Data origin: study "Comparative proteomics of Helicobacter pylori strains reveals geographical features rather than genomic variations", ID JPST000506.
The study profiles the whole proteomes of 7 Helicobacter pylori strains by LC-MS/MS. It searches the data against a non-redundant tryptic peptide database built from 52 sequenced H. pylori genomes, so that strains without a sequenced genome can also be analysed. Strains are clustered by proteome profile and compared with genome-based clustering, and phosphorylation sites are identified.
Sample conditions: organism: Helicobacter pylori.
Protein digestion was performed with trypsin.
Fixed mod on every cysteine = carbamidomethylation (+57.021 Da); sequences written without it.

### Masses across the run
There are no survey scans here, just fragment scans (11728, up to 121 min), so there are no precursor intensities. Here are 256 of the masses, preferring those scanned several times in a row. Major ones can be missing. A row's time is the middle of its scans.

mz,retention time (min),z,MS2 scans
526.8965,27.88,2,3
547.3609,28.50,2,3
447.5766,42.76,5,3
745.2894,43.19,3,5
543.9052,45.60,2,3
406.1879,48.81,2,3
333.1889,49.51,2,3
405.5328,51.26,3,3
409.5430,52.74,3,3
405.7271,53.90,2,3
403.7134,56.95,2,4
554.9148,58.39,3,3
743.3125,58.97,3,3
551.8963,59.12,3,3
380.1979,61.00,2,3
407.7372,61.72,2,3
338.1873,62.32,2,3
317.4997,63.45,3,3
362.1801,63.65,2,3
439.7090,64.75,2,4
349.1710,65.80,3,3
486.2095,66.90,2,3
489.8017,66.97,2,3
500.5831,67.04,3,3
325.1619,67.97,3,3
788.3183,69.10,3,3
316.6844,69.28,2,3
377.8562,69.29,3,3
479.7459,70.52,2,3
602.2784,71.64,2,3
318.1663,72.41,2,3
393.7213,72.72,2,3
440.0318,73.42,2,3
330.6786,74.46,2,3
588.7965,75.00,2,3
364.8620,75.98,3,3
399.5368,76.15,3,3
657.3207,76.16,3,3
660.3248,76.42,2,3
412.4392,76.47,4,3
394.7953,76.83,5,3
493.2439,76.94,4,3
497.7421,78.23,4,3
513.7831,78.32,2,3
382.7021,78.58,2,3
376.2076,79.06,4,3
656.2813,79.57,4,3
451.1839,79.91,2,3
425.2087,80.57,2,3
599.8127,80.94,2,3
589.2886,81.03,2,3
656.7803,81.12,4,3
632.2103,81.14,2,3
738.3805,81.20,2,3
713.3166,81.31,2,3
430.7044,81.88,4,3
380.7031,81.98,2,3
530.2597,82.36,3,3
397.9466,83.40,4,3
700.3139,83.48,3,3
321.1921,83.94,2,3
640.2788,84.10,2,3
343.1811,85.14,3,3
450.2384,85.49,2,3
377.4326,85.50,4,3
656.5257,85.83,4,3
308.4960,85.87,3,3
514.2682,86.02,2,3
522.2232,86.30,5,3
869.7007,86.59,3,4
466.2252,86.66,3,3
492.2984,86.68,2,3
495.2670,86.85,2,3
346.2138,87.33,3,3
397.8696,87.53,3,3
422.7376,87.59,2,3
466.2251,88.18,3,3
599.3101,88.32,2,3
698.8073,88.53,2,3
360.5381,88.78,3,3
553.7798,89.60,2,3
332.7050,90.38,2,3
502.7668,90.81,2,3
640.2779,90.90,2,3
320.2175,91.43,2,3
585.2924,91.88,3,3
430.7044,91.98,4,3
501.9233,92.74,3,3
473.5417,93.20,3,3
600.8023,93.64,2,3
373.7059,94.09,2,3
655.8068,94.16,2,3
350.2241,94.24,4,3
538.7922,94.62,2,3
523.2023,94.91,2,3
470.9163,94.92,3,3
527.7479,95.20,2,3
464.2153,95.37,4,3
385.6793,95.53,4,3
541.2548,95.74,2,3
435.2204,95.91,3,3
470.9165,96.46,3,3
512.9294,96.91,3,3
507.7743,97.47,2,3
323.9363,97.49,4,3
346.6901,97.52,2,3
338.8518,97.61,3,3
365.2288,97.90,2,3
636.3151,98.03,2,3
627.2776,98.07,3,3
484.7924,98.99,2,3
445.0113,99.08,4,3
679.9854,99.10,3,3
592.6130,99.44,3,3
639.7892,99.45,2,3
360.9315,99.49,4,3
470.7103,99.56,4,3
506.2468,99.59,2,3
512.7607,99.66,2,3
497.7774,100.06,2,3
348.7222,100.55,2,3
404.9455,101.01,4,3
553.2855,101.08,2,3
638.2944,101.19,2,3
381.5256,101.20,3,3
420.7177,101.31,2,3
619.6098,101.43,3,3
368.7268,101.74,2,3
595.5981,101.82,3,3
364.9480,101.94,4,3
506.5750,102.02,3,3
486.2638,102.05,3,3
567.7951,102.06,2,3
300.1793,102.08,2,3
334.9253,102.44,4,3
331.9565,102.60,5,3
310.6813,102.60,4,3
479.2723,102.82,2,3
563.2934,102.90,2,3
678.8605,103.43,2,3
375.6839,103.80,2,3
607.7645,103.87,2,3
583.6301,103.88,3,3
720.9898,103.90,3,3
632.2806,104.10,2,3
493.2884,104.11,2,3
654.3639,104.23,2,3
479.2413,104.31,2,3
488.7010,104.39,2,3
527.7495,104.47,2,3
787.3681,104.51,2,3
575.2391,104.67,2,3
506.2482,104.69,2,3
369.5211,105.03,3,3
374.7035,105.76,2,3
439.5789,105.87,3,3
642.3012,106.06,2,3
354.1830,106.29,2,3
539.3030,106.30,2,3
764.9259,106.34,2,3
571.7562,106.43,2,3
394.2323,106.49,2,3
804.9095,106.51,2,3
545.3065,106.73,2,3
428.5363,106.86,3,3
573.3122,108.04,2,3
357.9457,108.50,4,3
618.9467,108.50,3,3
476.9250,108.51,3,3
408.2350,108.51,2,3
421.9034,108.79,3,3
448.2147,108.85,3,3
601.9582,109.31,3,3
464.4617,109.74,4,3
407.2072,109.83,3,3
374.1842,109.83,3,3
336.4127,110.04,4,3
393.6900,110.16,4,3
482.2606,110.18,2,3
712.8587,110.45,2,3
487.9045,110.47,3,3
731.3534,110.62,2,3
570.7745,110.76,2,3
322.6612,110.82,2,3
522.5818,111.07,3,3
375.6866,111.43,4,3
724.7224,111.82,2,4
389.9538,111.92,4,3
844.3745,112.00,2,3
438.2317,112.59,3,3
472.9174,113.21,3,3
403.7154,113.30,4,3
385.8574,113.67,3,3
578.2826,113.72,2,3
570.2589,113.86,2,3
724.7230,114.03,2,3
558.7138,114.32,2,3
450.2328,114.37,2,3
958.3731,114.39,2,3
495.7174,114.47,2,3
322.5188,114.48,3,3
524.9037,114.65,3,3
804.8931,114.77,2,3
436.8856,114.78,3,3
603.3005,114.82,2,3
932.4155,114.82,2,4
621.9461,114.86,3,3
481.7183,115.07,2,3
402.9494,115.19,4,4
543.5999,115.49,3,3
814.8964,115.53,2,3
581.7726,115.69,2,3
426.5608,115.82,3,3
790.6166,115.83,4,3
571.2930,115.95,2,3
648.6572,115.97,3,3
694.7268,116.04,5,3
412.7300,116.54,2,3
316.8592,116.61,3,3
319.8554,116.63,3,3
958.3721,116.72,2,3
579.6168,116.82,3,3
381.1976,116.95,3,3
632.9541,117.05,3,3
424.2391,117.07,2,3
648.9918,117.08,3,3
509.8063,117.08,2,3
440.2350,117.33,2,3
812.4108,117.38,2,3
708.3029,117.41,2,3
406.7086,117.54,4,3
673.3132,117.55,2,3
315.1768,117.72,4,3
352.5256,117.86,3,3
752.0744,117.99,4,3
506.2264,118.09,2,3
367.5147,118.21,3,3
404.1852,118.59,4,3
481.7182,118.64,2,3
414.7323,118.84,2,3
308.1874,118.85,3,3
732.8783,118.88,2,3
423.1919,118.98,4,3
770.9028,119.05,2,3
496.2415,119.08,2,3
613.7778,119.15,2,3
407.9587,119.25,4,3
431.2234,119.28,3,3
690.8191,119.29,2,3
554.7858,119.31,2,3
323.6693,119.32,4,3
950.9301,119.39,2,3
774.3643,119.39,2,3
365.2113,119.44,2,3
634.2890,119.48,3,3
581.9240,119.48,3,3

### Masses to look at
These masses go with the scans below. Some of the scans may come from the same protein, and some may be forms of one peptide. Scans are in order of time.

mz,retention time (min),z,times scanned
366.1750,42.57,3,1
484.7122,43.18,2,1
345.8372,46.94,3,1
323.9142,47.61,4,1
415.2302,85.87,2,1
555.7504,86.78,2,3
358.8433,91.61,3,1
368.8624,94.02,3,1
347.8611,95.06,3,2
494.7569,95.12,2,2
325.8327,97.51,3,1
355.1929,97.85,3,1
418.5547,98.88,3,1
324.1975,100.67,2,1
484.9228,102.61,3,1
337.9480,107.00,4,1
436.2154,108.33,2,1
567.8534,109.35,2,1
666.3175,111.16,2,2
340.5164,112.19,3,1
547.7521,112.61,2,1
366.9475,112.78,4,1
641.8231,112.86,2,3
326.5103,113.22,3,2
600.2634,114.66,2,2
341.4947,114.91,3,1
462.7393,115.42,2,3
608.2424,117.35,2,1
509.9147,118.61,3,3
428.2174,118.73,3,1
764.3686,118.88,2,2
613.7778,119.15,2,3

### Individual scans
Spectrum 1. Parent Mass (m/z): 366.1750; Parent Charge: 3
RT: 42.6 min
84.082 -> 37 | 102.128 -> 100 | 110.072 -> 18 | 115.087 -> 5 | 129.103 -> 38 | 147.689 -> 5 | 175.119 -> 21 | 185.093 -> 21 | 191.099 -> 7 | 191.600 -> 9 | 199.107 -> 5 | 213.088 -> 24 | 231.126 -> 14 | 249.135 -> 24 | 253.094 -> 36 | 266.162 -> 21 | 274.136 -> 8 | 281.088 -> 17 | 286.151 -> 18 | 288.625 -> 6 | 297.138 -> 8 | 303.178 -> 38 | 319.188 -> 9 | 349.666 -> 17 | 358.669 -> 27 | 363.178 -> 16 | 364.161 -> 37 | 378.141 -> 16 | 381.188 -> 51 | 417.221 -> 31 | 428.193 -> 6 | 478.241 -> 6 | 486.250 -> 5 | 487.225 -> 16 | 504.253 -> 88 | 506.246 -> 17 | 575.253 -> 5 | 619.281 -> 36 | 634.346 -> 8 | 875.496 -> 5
Call: KHDPDSNQR (99%)
Peaks accounted for: 175.12 y1 | 303.18 y2 | 417.22 y3 | 504.25 y4 | 619.28 y5 | 358.67 y6²⁺ | 266.16 b2 | 381.19 b3 | 191.10 b3²⁺ | 478.24 b4 | 297.14 b5²⁺ | 286.15 y2-NH3 | 487.23 y4-NH3 | 349.67 y6-H2O²⁺ | 249.14 b2-NH3 | 363.18 b3-H2O | 364.16 b3-NH3 | 575.25 b5-H2O | 288.63 b5-NH3²⁺ | 185.09 internal DP-CO | 213.09 internal DP | 253.09 internal HD | 84.08 imm(K-NH3) | 110.07 imm(H)

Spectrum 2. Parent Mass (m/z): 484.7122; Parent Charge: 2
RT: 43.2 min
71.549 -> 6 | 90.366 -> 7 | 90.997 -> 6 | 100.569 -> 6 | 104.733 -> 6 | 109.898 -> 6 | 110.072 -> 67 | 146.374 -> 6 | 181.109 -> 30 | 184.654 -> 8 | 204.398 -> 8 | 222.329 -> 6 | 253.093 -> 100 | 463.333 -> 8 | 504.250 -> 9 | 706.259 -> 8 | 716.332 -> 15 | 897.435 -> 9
Call: HDPDSNQR (90%)
Peaks accounted for: 504.25 y4 | 716.33 y6 | 253.09 b2 | 110.07 imm(H)

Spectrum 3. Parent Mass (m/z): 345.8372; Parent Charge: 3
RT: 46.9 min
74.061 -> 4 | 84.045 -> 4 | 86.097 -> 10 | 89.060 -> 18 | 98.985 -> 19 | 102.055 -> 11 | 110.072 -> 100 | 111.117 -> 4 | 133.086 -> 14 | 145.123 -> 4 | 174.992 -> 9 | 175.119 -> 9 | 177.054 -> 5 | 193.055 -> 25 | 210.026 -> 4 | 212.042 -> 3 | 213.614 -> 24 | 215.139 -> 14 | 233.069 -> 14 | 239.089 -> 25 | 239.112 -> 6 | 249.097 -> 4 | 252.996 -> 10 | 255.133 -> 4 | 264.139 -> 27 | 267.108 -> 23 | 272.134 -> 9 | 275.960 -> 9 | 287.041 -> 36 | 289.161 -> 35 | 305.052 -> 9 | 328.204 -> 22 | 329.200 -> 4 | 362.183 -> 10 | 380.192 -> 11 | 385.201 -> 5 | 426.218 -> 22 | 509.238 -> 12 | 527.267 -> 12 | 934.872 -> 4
Call: HELETHNR (99%)
Peaks accounted for: 175.12 y1 | 289.16 y2 | 426.22 y3 | 213.61 y3²⁺ | 527.27 y4 | 264.14 y4²⁺ | 385.20 y6²⁺ | 267.11 b2 | 380.19 b3 | 509.24 b4 | 272.13 y2-NH3 | 255.13 y4-H2O²⁺ | 249.10 b2-H2O | 362.18 b3-H2O | 239.11 a2 | 74.06 imm(T) | 84.05 imm(E-H2O) | 86.10 imm(L/I) | 102.06 imm(E) | 110.07 imm(H)

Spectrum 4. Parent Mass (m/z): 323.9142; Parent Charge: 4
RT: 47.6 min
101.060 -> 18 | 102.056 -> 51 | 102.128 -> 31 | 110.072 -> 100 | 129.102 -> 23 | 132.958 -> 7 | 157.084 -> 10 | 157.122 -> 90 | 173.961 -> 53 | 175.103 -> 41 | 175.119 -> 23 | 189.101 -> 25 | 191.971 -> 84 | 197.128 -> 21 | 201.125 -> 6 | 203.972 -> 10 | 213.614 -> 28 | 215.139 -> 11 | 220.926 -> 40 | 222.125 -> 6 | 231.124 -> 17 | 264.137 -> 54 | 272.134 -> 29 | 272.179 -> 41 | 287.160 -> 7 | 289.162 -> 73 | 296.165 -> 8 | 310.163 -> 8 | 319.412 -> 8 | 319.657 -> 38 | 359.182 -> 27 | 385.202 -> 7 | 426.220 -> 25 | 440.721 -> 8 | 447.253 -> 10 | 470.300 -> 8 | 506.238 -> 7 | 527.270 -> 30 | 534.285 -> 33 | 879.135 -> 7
Relative to scan 3, the neutral mass is about 257.14 Da heavier. Shared peaks include scan 3's y1, y2, y3, y3²⁺, y4, y4²⁺ and y6²⁺.
Call: EKHELETHNR (99%)
Peaks accounted for: 175.12 y1 | 289.16 y2 | 426.22 y3 | 213.61 y3²⁺ | 527.27 y4 | 264.14 y4²⁺ | 385.20 y6²⁺ | 272.13 y2-NH3 | 440.72 y7-H2O²⁺ | 189.10 b3-H2O²⁺ | 506.24 b4-H2O | 310.16 b5-H2O²⁺ | 102.06 a1 | 319.41 parent-H2O⁴⁺ | 319.66 parent-NH3⁴⁺ | 110.07 imm(H)

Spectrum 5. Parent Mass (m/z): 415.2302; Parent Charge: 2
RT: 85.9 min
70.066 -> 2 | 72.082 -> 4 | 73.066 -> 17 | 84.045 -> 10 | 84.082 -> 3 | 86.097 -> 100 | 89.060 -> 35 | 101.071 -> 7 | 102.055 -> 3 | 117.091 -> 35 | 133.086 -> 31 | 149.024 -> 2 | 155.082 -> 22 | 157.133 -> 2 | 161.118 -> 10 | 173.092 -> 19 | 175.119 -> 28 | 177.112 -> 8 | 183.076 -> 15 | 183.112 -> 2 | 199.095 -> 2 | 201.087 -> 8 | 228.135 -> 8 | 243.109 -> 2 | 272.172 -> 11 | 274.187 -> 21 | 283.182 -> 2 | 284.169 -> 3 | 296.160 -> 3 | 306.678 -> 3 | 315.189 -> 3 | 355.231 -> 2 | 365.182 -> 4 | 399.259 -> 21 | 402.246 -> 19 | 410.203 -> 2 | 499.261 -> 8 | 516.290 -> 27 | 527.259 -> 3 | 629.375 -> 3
Call: EALNQVR (99%)
Peaks accounted for: 175.12 y1 | 274.19 y2 | 402.25 y3 | 516.29 y4 | 629.38 y5 | 315.19 y5²⁺ | 201.09 b2 | 499.26 y4-NH3 | 306.68 y5-NH3²⁺ | 183.08 b2-H2O | 296.16 b3-H2O | 410.20 b4-H2O | 102.06 a1 | 173.09 a2 | 228.14 internal LN | 243.11 internal NQ | 72.08 imm(V) | 84.05 imm(E-H2O) | 86.10 imm(L/I) | 101.07 imm(Q)

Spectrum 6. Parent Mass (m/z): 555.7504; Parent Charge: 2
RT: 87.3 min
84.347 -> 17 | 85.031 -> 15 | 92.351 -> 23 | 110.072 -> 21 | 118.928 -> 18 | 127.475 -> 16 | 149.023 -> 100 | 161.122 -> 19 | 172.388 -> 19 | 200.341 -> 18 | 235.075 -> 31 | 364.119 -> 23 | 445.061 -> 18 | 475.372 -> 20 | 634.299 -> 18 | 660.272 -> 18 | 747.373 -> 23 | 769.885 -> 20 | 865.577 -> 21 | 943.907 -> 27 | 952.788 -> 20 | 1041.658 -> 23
Call: M(ox)SELNM(ox)TPR (90%)
Peaks accounted for: 634.30 y5 | 747.37 y6 | 235.08 b2 | 364.12 b3

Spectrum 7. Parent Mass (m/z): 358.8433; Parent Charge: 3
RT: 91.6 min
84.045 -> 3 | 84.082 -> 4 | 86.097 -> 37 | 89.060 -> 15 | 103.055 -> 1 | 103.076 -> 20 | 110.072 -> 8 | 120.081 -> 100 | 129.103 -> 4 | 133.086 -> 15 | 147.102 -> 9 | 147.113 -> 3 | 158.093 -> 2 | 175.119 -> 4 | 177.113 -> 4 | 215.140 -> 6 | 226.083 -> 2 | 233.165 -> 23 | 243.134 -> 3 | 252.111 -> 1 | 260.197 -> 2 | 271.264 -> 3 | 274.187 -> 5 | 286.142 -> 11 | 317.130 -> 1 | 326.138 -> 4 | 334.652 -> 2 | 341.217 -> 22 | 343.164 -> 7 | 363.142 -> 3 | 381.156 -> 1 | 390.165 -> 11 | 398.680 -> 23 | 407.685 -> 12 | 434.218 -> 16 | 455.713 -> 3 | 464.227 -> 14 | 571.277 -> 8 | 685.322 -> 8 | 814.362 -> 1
Call: FIENHCVR (99%)
Peaks accounted for: 175.12 y1 | 274.19 y2 | 434.22 y3 | 571.28 y4 | 286.14 y4²⁺ | 685.32 y5 | 343.16 y5²⁺ | 814.36 y6 | 407.69 y6²⁺ | 464.23 y7²⁺ | 158.09 y1-NH3 | 334.65 y5-NH3²⁺ | 398.68 y6-H2O²⁺ | 455.71 y7-NH3²⁺ | 233.17 a2 | 215.14 internal IE-CO | 243.13 internal IE | 252.11 internal NH | 84.05 imm(E-H2O) | 86.10 imm(L/I) | 110.07 imm(H) | 120.08 imm(F)

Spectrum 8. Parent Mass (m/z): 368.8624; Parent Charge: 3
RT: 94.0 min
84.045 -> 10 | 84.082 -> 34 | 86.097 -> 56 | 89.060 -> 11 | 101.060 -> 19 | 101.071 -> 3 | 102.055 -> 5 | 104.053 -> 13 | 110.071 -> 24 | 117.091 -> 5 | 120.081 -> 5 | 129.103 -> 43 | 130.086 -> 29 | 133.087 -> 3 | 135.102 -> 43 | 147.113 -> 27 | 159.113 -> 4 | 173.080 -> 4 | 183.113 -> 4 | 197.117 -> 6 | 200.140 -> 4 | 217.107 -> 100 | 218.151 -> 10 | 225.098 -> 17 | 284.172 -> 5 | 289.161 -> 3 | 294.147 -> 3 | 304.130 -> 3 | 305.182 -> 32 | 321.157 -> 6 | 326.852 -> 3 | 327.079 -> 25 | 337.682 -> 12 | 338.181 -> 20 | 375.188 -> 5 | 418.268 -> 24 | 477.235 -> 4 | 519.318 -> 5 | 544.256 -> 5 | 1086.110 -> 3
Call: SHLM(ox)TTLSAK (99%)
Peaks accounted for: 147.11 y1 | 218.15 y2 | 305.18 y3 | 418.27 y4 | 519.32 y5 | 225.10 b2 | 338.18 b3 | 129.10 y1-H2O | 130.09 y1-NH3 | 200.14 y2-H2O | 84.08 imm(K-NH3) | 86.10 imm(L/I) | 104.05 imm(M) | 110.07 imm(H)

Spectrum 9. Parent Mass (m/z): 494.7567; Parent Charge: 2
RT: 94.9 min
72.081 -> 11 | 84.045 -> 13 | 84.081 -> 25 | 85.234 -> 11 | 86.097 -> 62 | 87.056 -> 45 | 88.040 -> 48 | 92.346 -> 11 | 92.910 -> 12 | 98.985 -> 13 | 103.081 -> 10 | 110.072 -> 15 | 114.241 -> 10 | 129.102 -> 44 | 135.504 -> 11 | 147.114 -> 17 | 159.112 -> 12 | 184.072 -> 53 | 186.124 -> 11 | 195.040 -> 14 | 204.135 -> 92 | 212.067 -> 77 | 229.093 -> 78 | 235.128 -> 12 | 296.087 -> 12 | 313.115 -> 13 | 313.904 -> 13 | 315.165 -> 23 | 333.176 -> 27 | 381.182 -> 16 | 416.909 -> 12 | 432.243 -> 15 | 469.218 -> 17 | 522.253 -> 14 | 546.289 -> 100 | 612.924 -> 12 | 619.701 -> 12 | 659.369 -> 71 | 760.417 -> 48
Call: NNTLNVEGK (99%)
Peaks accounted for: 147.11 y1 | 204.14 y2 | 333.18 y3 | 432.24 y4 | 546.29 y5 | 659.37 y6 | 760.42 y7 | 229.09 b2 | 129.10 y1-H2O | 186.12 y2-H2O | 315.17 y3-H2O | 212.07 b2-NH3 | 313.12 b3-NH3 | 87.06 a1 | 72.08 imm(V) | 84.05 imm(E-H2O) | 84.08 imm(K-NH3) | 86.10 imm(L/I)

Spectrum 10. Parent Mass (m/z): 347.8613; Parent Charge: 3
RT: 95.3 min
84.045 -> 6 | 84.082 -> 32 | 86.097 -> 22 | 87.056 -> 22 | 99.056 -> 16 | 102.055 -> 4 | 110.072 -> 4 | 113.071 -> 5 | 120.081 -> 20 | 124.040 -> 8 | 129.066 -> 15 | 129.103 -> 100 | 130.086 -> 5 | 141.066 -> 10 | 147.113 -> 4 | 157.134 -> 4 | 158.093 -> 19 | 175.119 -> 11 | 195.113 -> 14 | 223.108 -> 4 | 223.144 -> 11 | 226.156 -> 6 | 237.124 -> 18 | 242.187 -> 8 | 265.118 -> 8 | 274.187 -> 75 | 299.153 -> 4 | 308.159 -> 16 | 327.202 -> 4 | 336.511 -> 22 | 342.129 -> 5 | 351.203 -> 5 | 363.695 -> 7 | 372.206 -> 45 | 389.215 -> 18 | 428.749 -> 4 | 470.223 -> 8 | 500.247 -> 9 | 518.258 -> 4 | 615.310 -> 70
Call: NALKPEDVR (99%)
Peaks accounted for: 175.12 y1 | 274.19 y2 | 389.22 y3 | 195.11 y3²⁺ | 518.26 y4 | 615.31 y5 | 308.16 y5²⁺ | 372.21 y6²⁺ | 428.75 y7²⁺ | 500.25 y4-H2O | 299.15 y5-H2O²⁺ | 363.70 y6-NH3²⁺ | 87.06 a1 | 158.09 a2 | 226.16 internal KP | 242.19 internal LK | 342.13 internal PED | 470.22 internal KPED | 84.05 imm(E-H2O) | 84.08 imm(K-NH3) | 86.10 imm(L/I) | 102.06 imm(E)

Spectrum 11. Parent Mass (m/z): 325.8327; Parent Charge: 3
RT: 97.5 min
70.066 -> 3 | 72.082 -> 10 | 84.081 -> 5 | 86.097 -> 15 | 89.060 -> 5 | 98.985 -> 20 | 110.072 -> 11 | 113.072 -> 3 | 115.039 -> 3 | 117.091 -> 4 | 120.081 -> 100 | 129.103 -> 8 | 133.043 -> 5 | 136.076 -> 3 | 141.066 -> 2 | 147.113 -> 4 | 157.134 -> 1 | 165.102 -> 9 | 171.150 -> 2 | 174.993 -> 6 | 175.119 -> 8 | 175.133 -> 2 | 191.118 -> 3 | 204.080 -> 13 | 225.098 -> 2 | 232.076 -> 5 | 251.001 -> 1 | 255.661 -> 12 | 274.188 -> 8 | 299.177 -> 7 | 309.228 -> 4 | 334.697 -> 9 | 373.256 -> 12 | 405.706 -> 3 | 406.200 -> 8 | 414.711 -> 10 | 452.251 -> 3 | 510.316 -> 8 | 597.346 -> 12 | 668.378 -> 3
Call: FCASHVVR (99%)
Peaks accounted for: 175.12 y1 | 274.19 y2 | 373.26 y3 | 510.32 y4 | 255.66 y4²⁺ | 597.35 y5 | 299.18 y5²⁺ | 668.38 y6 | 334.70 y6²⁺ | 414.71 y7²⁺ | 405.71 y7-H2O²⁺ | 406.20 y7-NH3²⁺ | 204.08 internal CA-CO | 225.10 internal SH | 232.08 internal CA | 72.08 imm(V) | 110.07 imm(H) | 120.08 imm(F) | 133.04 imm(C(cam))

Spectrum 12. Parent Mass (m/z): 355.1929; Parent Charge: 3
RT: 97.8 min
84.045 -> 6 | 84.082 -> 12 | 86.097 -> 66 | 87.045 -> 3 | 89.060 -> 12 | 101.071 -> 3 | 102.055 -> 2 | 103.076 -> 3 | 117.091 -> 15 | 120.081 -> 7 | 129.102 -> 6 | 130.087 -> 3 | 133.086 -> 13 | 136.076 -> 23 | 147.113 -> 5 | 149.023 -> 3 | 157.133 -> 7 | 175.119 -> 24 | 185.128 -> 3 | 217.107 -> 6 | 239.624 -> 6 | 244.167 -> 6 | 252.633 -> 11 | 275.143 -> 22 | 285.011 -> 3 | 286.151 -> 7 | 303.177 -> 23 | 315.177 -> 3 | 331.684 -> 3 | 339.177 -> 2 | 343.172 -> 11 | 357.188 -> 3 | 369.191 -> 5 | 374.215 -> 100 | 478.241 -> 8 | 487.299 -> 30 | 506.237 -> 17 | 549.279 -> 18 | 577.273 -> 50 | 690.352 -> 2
Call: GREYALAQR (99%)
Peaks accounted for: 175.12 y1 | 303.18 y2 | 374.22 y3 | 487.30 y4 | 343.17 b3 | 506.24 b4 | 577.27 b5 | 690.35 b6 | 286.15 y2-NH3 | 357.19 y3-NH3 | 315.18 a3 | 478.24 a4 | 549.28 a5 | 157.13 internal AL-CO | 185.13 internal AL | 84.05 imm(E-H2O) | 86.10 imm(L/I) | 101.07 imm(Q) | 102.06 imm(E) | 136.08 imm(Y)

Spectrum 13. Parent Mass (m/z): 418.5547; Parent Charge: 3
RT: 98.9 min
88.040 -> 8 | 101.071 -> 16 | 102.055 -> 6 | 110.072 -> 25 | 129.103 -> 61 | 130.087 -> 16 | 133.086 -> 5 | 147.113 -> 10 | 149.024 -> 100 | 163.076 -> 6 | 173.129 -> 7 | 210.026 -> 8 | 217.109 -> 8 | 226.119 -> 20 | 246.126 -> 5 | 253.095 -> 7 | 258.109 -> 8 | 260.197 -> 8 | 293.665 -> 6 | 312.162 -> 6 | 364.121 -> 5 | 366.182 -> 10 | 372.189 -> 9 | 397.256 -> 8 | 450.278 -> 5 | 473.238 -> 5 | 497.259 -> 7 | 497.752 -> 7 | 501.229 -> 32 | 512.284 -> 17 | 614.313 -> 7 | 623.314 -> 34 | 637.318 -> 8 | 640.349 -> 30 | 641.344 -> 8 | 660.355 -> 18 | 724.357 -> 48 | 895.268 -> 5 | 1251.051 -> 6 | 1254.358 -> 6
Call: DKQEIQDHLK (99%)
Peaks accounted for: 147.11 y1 | 260.20 y2 | 397.26 y3 | 512.28 y4 | 640.35 y5 | 372.19 b3 | 501.23 b4 | 614.31 b5 | 129.10 y1-H2O | 130.09 y1-NH3 | 623.31 y5-NH3 | 312.16 y5-NH3²⁺ | 497.26 y8-NH3²⁺ | 226.12 b2-H2O | 724.36 b6-H2O | 88.04 a1 | 473.24 a4 | 253.10 internal DH | 258.11 internal QE | 101.07 imm(Q) | 102.06 imm(E) | 110.07 imm(H)

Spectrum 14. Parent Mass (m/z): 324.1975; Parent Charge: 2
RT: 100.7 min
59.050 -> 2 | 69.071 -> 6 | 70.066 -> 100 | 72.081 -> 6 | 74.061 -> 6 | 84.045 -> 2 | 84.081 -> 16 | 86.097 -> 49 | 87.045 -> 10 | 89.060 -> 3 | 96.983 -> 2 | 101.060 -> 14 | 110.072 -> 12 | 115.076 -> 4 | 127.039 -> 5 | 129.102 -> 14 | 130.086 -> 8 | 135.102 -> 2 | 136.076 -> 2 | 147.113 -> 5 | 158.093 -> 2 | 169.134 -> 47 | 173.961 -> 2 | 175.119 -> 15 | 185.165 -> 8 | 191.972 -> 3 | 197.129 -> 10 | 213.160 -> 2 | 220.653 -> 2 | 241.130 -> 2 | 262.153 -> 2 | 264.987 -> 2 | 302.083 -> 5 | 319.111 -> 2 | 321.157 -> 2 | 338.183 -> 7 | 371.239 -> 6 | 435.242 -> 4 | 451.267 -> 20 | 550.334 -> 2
Call: no reliable match

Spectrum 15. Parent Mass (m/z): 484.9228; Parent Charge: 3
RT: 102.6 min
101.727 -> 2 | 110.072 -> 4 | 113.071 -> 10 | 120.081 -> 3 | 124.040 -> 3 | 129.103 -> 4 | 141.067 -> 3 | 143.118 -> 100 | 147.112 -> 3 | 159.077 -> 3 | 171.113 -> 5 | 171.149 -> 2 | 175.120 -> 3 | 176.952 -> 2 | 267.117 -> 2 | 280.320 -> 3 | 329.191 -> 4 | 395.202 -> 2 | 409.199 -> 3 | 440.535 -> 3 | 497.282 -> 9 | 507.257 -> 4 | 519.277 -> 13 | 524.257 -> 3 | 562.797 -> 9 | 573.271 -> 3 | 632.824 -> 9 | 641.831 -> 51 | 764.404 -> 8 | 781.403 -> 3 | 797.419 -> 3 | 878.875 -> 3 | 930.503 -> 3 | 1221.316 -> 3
Call: GIGTSPTGREPAPGR (90%)
Peaks accounted for: 175.12 y1 | 329.19 y3 | 497.28 y5 | 519.28 y10²⁺ | 641.83 y13²⁺ | 171.11 b2 | 562.80 b12²⁺ | 764.40 y7-H2O | 632.82 y13-H2O²⁺ | 143.12 a2 | 141.07 internal GT-H2O | 159.08 internal GT

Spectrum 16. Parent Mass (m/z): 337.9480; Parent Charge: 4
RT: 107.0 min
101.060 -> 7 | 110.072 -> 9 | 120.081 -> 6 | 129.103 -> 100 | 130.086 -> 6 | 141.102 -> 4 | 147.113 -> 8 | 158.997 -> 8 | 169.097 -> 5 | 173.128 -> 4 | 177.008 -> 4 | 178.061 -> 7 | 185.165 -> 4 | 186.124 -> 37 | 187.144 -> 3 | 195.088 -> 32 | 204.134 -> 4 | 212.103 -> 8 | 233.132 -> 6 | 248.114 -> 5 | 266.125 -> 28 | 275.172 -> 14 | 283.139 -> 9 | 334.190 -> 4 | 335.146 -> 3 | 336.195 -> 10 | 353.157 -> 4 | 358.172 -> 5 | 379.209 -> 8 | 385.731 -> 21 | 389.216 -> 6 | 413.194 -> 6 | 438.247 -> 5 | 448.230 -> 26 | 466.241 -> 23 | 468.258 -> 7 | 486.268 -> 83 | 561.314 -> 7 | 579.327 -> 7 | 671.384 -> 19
Call: GHALSIVGKPNAGK (99%)
Peaks accounted for: 147.11 y1 | 204.13 y2 | 275.17 y3 | 389.22 y4 | 486.27 y5 | 671.38 y7 | 336.20 y7²⁺ | 385.73 y8²⁺ | 195.09 b2 | 266.13 b3 | 379.21 b4 | 466.24 b5 | 579.33 b6 | 129.10 y1-H2O | 130.09 y1-NH3 | 186.12 y2-H2O | 248.11 b3-H2O | 448.23 b5-H2O | 561.31 b6-H2O | 438.25 a5 | 212.10 internal PN | 283.14 internal PNA | 110.07 imm(H)

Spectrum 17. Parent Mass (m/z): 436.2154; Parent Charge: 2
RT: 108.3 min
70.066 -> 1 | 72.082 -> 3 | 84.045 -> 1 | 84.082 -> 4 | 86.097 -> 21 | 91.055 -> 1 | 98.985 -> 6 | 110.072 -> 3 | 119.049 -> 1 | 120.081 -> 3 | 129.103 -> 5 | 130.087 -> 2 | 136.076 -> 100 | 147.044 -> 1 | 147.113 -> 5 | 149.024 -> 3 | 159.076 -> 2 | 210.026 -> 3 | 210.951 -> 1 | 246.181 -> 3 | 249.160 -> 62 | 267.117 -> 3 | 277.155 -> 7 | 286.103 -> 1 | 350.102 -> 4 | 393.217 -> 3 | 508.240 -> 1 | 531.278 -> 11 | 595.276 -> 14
Call: YLSDM(ox)VK (99%)
Peaks accounted for: 147.11 y1 | 246.18 y2 | 393.22 y3 | 508.24 y4 | 595.28 y5 | 277.16 b2 | 129.10 y1-H2O | 130.09 y1-NH3 | 531.28 y5-CH4SO | 249.16 a2 | 350.10 internal SDM(ox) | 72.08 imm(V) | 84.08 imm(K-NH3) | 86.10 imm(L/I) | 136.08 imm(Y)

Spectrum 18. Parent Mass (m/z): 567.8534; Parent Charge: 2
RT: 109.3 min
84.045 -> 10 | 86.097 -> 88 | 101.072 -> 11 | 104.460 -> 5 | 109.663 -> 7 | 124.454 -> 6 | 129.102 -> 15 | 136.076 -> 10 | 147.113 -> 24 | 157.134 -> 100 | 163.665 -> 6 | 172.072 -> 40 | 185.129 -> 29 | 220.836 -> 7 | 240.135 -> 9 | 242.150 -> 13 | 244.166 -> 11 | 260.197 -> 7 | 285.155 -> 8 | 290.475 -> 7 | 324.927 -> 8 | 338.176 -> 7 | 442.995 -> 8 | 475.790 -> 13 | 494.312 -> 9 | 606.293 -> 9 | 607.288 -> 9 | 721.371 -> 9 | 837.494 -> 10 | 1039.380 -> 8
Call: ALLSQKPHLK (70%); AILSQKPHLK (25%)
The I/L forms fit the peaks equally well.
Fragments explained for the leading candidate: 147.11 y1 | 260.20 y2 | 494.31 y4 | 837.49 y7 | 475.79 y8²⁺ | 185.13 b2 | 129.10 y1-H2O | 157.13 a2 | 84.05 imm(Q-NH3) | 86.10 imm(L/I) | 101.07 imm(Q)

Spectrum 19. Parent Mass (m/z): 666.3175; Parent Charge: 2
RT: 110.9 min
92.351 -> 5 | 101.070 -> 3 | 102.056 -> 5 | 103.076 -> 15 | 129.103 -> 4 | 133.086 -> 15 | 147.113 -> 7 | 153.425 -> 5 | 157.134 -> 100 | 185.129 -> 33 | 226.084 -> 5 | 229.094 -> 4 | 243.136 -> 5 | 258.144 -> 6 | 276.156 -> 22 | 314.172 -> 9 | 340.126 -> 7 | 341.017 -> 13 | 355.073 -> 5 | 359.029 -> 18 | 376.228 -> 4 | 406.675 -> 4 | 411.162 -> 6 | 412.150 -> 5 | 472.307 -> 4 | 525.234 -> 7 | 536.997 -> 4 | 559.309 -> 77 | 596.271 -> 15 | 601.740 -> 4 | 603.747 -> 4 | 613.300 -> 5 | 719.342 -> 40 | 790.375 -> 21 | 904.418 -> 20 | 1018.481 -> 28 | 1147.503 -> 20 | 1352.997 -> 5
Call: ALENNACPSVEK (99%)
Peaks accounted for: 147.11 y1 | 276.16 y2 | 559.31 y5 | 719.34 y6 | 790.38 y7 | 904.42 y8 | 1147.50 y10 | 185.13 b2 | 314.17 b3 | 613.30 b6 | 129.10 y1-H2O | 258.14 y2-H2O | 525.23 b5-NH3 | 596.27 b6-NH3 | 157.13 a2 | 229.09 internal NN | 243.14 internal LE | 102.06 imm(E)

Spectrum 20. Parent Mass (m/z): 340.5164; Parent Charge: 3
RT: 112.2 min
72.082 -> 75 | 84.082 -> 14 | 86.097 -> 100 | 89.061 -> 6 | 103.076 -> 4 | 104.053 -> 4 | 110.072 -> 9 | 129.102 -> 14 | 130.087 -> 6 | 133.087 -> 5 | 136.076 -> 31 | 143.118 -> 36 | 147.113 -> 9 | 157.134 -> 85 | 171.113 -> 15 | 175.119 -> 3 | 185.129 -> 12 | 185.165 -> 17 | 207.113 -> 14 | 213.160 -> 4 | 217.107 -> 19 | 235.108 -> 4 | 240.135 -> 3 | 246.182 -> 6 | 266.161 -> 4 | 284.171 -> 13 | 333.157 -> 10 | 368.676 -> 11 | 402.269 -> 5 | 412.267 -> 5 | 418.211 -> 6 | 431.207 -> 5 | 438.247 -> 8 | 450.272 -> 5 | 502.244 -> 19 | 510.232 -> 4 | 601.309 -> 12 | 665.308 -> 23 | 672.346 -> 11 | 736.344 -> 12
Call: ALVAYAM(ox)HK (99%)
Peaks accounted for: 147.11 y1 | 284.17 y2 | 431.21 y3 | 502.24 y4 | 665.31 y5 | 333.16 y5²⁺ | 736.34 y6 | 368.68 y6²⁺ | 418.21 y7²⁺ | 185.13 b2 | 129.10 y1-H2O | 130.09 y1-NH3 | 266.16 y2-H2O | 438.25 y4-CH4SO | 601.31 y5-CH4SO | 672.35 y6-CH4SO | 157.13 a2 | 143.12 internal VA-CO | 171.11 internal VA | 185.17 internal LV-CO | 207.11 internal AY-CO | 213.16 internal LV | 235.11 internal AY | 72.08 imm(V) | 84.08 imm(K-NH3) | 86.10 imm(L/I) | 104.05 imm(M) | 110.07 imm(H) | 136.08 imm(Y)

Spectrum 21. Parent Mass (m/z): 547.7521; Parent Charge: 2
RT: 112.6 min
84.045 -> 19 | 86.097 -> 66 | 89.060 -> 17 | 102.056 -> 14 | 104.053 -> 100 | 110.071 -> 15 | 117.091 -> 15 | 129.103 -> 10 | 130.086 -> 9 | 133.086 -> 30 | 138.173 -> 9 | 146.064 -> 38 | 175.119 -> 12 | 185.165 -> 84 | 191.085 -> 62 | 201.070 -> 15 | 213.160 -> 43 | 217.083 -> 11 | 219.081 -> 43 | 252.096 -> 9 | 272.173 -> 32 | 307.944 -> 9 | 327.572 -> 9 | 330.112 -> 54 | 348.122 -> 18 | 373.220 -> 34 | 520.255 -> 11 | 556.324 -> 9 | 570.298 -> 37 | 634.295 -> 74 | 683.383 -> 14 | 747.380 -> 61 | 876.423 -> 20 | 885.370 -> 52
Against scan 6, this peptide measures about 16.00 Da lighter. Shared peaks include scan 6's y5 and y6. Shifted by that mass: scan 6's b2 to 219.08, b3 to 348.12.
Call: MSELNM(ox)TPR (99%)
Peaks accounted for: 175.12 y1 | 272.17 y2 | 373.22 y3 | 520.26 y4 | 634.30 y5 | 747.38 y6 | 876.42 y7 | 219.08 b2 | 348.12 b3 | 570.30 y5-CH4SO | 683.38 y6-CH4SO | 201.07 b2-H2O | 330.11 b3-H2O | 191.09 a2 | 217.08 internal SE | 84.05 imm(E-H2O) | 86.10 imm(L/I) | 102.06 imm(E) | 104.05 imm(M)

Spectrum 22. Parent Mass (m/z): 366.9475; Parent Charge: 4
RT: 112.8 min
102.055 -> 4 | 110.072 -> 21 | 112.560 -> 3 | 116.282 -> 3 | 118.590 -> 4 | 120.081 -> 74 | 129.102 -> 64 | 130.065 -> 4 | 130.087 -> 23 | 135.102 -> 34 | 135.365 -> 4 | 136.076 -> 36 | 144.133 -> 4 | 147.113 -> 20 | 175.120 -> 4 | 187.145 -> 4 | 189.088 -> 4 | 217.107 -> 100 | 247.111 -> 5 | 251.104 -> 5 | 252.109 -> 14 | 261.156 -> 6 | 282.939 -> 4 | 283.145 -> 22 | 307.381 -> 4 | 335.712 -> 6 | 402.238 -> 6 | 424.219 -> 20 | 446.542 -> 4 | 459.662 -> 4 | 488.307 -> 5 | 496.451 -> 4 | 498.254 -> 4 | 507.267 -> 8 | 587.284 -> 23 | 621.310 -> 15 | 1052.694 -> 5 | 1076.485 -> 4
Call: unknown

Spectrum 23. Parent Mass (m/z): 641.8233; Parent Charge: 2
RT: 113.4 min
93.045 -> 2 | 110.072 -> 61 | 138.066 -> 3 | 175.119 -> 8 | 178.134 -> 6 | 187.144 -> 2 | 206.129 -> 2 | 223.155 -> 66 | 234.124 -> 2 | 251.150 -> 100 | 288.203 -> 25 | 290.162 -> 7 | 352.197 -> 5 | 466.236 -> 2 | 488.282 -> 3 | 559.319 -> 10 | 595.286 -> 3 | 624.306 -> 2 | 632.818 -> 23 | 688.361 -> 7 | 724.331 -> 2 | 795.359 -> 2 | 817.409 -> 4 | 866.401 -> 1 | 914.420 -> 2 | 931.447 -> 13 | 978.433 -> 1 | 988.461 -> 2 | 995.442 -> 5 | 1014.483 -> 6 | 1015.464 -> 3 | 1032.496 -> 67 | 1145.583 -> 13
Call: HLTNEEAAEIR (99%)
Peaks accounted for: 175.12 y1 | 288.20 y2 | 488.28 y4 | 559.32 y5 | 688.36 y6 | 817.41 y7 | 931.45 y8 | 1032.50 y9 | 1145.58 y10 | 251.15 b2 | 352.20 b3 | 466.24 b4 | 595.29 b5 | 724.33 b6 | 795.36 b7 | 866.40 b8 | 995.44 b9 | 914.42 y8-NH3 | 1014.48 y9-H2O | 1015.46 y9-NH3 | 223.16 a2 | 632.82 parent-H2O²⁺ | 110.07 imm(H)

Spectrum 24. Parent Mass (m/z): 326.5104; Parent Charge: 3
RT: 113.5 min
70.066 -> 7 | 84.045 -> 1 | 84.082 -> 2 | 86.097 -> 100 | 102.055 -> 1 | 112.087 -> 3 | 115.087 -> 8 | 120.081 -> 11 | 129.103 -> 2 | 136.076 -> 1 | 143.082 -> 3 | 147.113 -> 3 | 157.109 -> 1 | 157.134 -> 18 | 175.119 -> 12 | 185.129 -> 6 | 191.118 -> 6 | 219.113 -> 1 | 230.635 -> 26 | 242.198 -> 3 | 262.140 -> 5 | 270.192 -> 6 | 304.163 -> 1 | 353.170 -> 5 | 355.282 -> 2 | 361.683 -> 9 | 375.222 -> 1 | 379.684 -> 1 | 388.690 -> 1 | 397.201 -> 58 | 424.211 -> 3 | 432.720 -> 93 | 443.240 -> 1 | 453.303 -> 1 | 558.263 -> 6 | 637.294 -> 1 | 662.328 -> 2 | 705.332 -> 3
Call: LAAFDRER (99%)
Peaks accounted for: 175.12 y1 | 304.16 y2 | 230.64 y3²⁺ | 361.68 y5²⁺ | 397.20 y6²⁺ | 432.72 y7²⁺ | 185.13 b2 | 157.11 y1-H2O | 443.24 y3-NH3 | 558.26 y4-NH3 | 705.33 y5-NH3 | 353.17 y5-NH3²⁺ | 388.69 y6-NH3²⁺ | 424.21 y7-NH3²⁺ | 157.13 a2 | 115.09 internal AA-CO | 143.08 internal AA | 191.12 internal AF-CO | 219.11 internal AF | 84.05 imm(E-H2O) | 86.10 imm(L/I) | 102.06 imm(E) | 112.09 imm(R-NH3) | 120.08 imm(F)

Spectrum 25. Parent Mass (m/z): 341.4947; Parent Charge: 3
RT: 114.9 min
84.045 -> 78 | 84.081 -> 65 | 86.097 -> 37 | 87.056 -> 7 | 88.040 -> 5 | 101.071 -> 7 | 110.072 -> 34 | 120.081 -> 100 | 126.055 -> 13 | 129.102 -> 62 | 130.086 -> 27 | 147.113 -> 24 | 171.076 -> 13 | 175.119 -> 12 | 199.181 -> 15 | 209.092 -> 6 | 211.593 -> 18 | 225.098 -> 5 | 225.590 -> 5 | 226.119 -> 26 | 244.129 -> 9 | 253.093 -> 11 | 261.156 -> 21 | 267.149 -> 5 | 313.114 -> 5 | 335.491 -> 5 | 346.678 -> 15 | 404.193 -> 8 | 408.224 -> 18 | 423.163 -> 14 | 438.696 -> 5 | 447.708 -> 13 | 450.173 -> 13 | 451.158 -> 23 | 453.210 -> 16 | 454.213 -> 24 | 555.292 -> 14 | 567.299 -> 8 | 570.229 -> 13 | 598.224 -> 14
Call: QSDHFFNK (99%)
Peaks accounted for: 147.11 y1 | 261.16 y2 | 408.22 y3 | 555.29 y4 | 346.68 y5²⁺ | 404.19 y6²⁺ | 447.71 y7²⁺ | 129.10 y1-H2O | 130.09 y1-NH3 | 244.13 y2-NH3 | 313.11 b3-H2O | 450.17 b4-H2O | 451.16 b4-NH3 | 225.59 b4-H2O²⁺ | 598.22 b5-NH3 | 101.07 a1 | 335.49 parent-H2O³⁺ | 225.10 internal DH-CO | 253.09 internal DH | 84.05 imm(Q-NH3) | 84.08 imm(K-NH3) | 87.06 imm(N) | 88.04 imm(D) | 110.07 imm(H) | 120.08 imm(F)

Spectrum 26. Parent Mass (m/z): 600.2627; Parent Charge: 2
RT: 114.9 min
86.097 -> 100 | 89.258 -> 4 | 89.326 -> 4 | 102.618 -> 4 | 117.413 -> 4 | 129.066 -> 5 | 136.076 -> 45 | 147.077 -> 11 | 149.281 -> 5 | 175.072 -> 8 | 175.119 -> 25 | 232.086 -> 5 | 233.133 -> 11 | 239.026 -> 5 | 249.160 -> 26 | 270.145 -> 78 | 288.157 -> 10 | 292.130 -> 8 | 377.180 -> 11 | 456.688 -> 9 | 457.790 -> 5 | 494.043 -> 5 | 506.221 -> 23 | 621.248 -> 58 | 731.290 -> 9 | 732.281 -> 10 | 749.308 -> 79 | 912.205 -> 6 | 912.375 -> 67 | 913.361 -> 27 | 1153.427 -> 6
Call: SSLYQDESDR (99%)
Peaks accounted for: 175.12 y1 | 377.18 y3 | 506.22 y4 | 621.25 y5 | 749.31 y6 | 912.38 y7 | 456.69 y7²⁺ | 175.07 b2 | 288.16 b3 | 731.29 y6-H2O | 732.28 y6-NH3 | 270.15 b3-H2O | 147.08 a2 | 292.13 internal YQ | 86.10 imm(L/I) | 136.08 imm(Y)

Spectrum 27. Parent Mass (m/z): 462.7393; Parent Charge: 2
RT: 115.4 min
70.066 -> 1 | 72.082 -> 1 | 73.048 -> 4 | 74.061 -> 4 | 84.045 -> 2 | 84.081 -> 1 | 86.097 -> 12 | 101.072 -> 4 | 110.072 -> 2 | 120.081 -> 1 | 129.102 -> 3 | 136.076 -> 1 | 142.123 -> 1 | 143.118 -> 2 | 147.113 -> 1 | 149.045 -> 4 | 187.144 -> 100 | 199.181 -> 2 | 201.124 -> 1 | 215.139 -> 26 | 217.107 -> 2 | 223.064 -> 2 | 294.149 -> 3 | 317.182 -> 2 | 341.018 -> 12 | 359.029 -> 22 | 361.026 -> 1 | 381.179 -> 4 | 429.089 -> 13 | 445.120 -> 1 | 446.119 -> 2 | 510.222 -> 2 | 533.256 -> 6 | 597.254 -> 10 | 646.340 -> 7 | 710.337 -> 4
Call: TLLSESM(ox)K (99%)
Peaks accounted for: 147.11 y1 | 294.15 y2 | 381.18 y3 | 510.22 y4 | 597.25 y5 | 710.34 y6 | 215.14 b2 | 129.10 y1-H2O | 317.18 y3-CH4SO | 533.26 y5-CH4SO | 646.34 y6-CH4SO | 74.06 a1 | 187.14 a2 | 201.12 internal LS | 84.05 imm(E-H2O) | 84.08 imm(K-NH3) | 86.10 imm(L/I)

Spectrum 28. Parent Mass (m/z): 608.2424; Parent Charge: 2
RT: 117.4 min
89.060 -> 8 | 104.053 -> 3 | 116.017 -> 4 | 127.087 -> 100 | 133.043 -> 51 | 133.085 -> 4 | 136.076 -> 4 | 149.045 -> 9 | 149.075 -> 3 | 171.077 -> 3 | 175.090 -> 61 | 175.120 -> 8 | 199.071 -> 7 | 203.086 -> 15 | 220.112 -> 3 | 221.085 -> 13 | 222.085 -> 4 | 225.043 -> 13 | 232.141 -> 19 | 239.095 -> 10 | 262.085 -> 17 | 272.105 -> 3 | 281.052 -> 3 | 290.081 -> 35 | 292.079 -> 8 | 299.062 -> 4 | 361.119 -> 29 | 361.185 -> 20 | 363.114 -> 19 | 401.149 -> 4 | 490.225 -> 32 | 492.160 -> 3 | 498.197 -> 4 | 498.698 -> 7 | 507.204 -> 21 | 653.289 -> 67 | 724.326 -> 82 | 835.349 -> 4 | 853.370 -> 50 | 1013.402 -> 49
Call: AMCEAYEEGR (99%)
Peaks accounted for: 175.12 y1 | 232.14 y2 | 361.19 y3 | 490.23 y4 | 653.29 y5 | 724.33 y6 | 853.37 y7 | 1013.40 y8 | 507.20 y8²⁺ | 203.09 b2 | 363.11 b3 | 492.16 b4 | 498.20 y8-H2O²⁺ | 175.09 a2 | 262.09 internal CE-CO | 290.08 internal CE | 292.08 internal MC | 361.12 internal CEA | 104.05 imm(M) | 133.04 imm(C(cam)) | 136.08 imm(Y)

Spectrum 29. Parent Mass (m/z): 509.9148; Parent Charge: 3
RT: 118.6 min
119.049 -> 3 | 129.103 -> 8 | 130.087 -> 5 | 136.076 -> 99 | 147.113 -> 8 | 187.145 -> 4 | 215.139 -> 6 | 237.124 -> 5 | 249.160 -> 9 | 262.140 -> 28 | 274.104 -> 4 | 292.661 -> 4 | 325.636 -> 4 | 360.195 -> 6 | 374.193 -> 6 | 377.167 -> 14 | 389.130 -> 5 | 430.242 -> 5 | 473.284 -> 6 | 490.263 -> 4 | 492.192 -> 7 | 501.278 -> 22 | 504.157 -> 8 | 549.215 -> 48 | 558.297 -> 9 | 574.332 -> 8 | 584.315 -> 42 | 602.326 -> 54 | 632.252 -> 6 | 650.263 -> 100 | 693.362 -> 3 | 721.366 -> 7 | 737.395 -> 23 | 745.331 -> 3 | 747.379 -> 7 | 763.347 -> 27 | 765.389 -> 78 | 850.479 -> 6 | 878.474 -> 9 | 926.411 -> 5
Call: RVSSATYITGDDDK (99%)
Peaks accounted for: 147.11 y1 | 262.14 y2 | 377.17 y3 | 492.19 y4 | 549.22 y5 | 650.26 y6 | 325.64 y6²⁺ | 763.35 y7 | 926.41 y8 | 430.24 b4 | 501.28 b5 | 602.33 b6 | 765.39 b7 | 878.47 b8 | 490.26 b9²⁺ | 129.10 y1-H2O | 130.09 y1-NH3 | 632.25 y6-H2O | 745.33 y7-H2O | 584.32 b6-H2O | 292.66 b6-H2O²⁺ | 747.38 b7-H2O | 374.19 b7-H2O²⁺ | 473.28 a5 | 574.33 a6 | 737.40 a7 | 850.48 a8 | 187.15 internal IT-CO | 215.14 internal IT | 274.10 internal TGD | 389.13 internal TGDD | 136.08 imm(Y)

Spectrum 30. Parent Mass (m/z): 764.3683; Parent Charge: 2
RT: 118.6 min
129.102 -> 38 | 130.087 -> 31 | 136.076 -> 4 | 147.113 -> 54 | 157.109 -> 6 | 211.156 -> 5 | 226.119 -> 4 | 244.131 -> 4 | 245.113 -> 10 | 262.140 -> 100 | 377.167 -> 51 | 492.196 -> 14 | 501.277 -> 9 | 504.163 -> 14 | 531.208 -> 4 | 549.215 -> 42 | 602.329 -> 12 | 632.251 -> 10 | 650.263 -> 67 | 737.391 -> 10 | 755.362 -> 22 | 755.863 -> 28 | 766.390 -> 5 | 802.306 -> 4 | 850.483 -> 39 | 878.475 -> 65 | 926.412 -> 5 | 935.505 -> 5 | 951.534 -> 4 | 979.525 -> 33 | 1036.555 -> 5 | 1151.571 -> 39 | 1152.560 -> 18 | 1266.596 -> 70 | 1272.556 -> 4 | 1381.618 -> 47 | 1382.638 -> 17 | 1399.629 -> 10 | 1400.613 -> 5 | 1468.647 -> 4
The same neutral mass as scan 29, at another charge and at about the same time. Recurring here: scan 29's b8, y1, y2, y3, y4, y5, y6 and y8.
Call: RVSSATYITGDDDK (99%)
Peaks accounted for: 147.11 y1 | 262.14 y2 | 377.17 y3 | 492.20 y4 | 549.22 y5 | 650.26 y6 | 926.41 y8 | 1272.56 y12 | 501.28 b5 | 602.33 b6 | 878.48 b8 | 979.53 b9 | 1036.56 b10 | 1151.57 b11 | 1266.60 b12 | 1381.62 b13 | 129.10 y1-H2O | 130.09 y1-NH3 | 244.13 y2-H2O | 245.11 y2-NH3 | 531.21 y5-H2O | 632.25 y6-H2O | 850.48 a8 | 755.36 parent-H2O²⁺ | 755.86 parent-NH3²⁺ | 136.08 imm(Y)

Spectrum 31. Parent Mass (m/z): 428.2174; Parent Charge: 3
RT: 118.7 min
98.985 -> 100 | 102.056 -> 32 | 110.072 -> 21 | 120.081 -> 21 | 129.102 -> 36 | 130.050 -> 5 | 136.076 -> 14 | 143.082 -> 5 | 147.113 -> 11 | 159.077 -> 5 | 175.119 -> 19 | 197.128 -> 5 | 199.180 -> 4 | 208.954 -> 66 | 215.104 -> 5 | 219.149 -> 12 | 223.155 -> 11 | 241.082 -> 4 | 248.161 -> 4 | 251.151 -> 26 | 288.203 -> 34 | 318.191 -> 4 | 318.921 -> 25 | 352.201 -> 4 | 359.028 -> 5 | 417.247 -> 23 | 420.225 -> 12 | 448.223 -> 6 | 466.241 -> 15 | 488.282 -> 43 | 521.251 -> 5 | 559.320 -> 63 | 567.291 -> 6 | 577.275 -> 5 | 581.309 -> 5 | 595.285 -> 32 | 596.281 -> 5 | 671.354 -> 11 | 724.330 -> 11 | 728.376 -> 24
The same neutral mass as scan 23, in a different charge state, but 5 min later. Shared peaks include that scan's b3, b4, b5, b6, y1, y2, y4 and y5.
Call: HLTNEEAAEIR (99%)
Peaks accounted for: 175.12 y1 | 288.20 y2 | 417.25 y3 | 488.28 y4 | 559.32 y5 | 251.15 b2 | 352.20 b3 | 466.24 b4 | 595.29 b5 | 724.33 b6 | 577.28 b5-H2O | 223.16 a2 | 567.29 a5 | 143.08 internal AA | 102.06 imm(E) | 110.07 imm(H)

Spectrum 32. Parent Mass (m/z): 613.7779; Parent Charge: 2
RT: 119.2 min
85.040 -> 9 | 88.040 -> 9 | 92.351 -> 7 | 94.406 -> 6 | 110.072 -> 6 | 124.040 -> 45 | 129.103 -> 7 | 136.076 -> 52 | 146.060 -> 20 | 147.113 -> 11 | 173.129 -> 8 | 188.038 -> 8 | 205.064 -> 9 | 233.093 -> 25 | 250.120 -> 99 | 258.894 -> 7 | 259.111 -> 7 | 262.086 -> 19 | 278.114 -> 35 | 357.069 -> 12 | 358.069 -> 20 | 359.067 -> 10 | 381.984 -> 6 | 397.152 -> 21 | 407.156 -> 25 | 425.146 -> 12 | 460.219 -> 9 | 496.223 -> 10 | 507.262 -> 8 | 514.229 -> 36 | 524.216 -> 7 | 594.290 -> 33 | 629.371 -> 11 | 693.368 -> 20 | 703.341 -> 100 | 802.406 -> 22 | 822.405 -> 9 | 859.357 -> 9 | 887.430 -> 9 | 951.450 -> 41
Call: GM(ox)GYVPSENTR (90%)
Peaks accounted for: 703.34 y6 | 802.41 y7 | 205.06 b2 | 262.09 b3 | 425.15 b4 | 524.22 b5 | 460.22 b5-CH4SO | 397.15 a4 | 496.22 a5 | 136.08 imm(Y)

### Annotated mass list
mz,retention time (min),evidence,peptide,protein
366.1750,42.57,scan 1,KHDPDSNQR,a variant or close relative of katA
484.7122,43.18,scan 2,HDPDSNQR,a variant or close relative of katA
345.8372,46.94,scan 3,HELETHNR,rplF
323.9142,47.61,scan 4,EKHELETHNR,rplF
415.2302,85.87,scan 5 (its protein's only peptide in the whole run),EALNQVR,ATP-binding protein (A0ABD6HI13) (rests on one peptide)
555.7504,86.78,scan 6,M(ox)SELNM(ox)TPR,hslU
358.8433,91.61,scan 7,FIENHCVR,"6-carboxy-5,6,7,8-tetrahydropterin synthase (A0AAE7DU03)"
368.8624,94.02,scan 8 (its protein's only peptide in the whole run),SHLM(ox)TTLSAK,Outer membrane beta-barrel protein HofB (A0AB36S2G5) (rests on one peptide)
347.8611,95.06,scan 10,NALKPEDVR,fabH
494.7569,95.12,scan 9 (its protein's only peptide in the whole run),NNTLNVEGK,Lipoprotein (A0A855VLK6) (rests on one peptide)
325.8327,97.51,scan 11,FCASHVVR,"6-carboxy-5,6,7,8-tetrahydropterin synthase (A0AAE7DU03)"
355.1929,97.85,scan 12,GREYALAQR,purD
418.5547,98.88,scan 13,DKQEIQDHLK,mnmG
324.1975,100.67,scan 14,no label,-
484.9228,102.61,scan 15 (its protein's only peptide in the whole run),GIGTSPTGREPAPGR,Ligand-gated channel (A0A496JCD6) (rests on one peptide)
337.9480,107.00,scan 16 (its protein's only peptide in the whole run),GHALSIVGKPNAGK,mnmE (rests on one peptide)
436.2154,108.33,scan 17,YLSDM(ox)VK,mreB
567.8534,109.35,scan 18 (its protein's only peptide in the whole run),ALLSQKPHLK (I or L uncertain),rsmH (rests on one peptide)
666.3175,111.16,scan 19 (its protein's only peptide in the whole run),ALENNACPSVEK,acsA (rests on one peptide)
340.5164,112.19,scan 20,ALVAYAM(ox)HK,rplC
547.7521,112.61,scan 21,MSELNM(ox)TPR,hslU
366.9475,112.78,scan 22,no label,-
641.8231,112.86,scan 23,HLTNEEAAEIR,a variant or close relative of katA
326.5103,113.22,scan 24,LAAFDRER,katA
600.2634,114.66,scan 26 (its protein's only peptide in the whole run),SSLYQDESDR,argS (rests on one peptide)
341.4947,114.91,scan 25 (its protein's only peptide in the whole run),QSDHFFNK,Uncharacterized protein (A0A1Q9JBX2) (rests on one peptide)
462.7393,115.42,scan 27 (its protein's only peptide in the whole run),TLLSESM(ox)K,a variant or close relative of Outer membrane protein (A0AAC8N1D3) (rests on one peptide)
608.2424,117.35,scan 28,AMCEAYEEGR,fabH
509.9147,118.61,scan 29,RVSSATYITGDDDK,a variant or close relative of cheZ
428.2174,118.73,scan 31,HLTNEEAAEIR,a variant or close relative of katA
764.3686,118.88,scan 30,RVSSATYITGDDDK,a variant or close relative of cheZ
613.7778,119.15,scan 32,GM(ox)GYVPSENTR,rpoA

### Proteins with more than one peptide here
- Scans 1, 2, 23, 24 and 31: 4 peptides of Catalase (katA, P77872) or of its close relatives.
- Scans 3 and 4: 2 peptides of Large ribosomal subunit protein uL6 (rplF, P56034). These scans cover residues 31-40 of its 178 residues.
- Scans 7 and 11: 2 peptides of 6-carboxy-5,6,7,8-tetrahydropterin synthase (HK440_05260, A0AAE7DU03). These scans cover residues 9-16 and 83-90 of its 200 residues.
- Scans 10 and 28: 2 peptides of Beta-ketoacyl-[acyl-carrier-protein] synthase III (fabH, A0AAX0RHX9). These scans cover residues 242-250 and 294-303 of its 331 residues.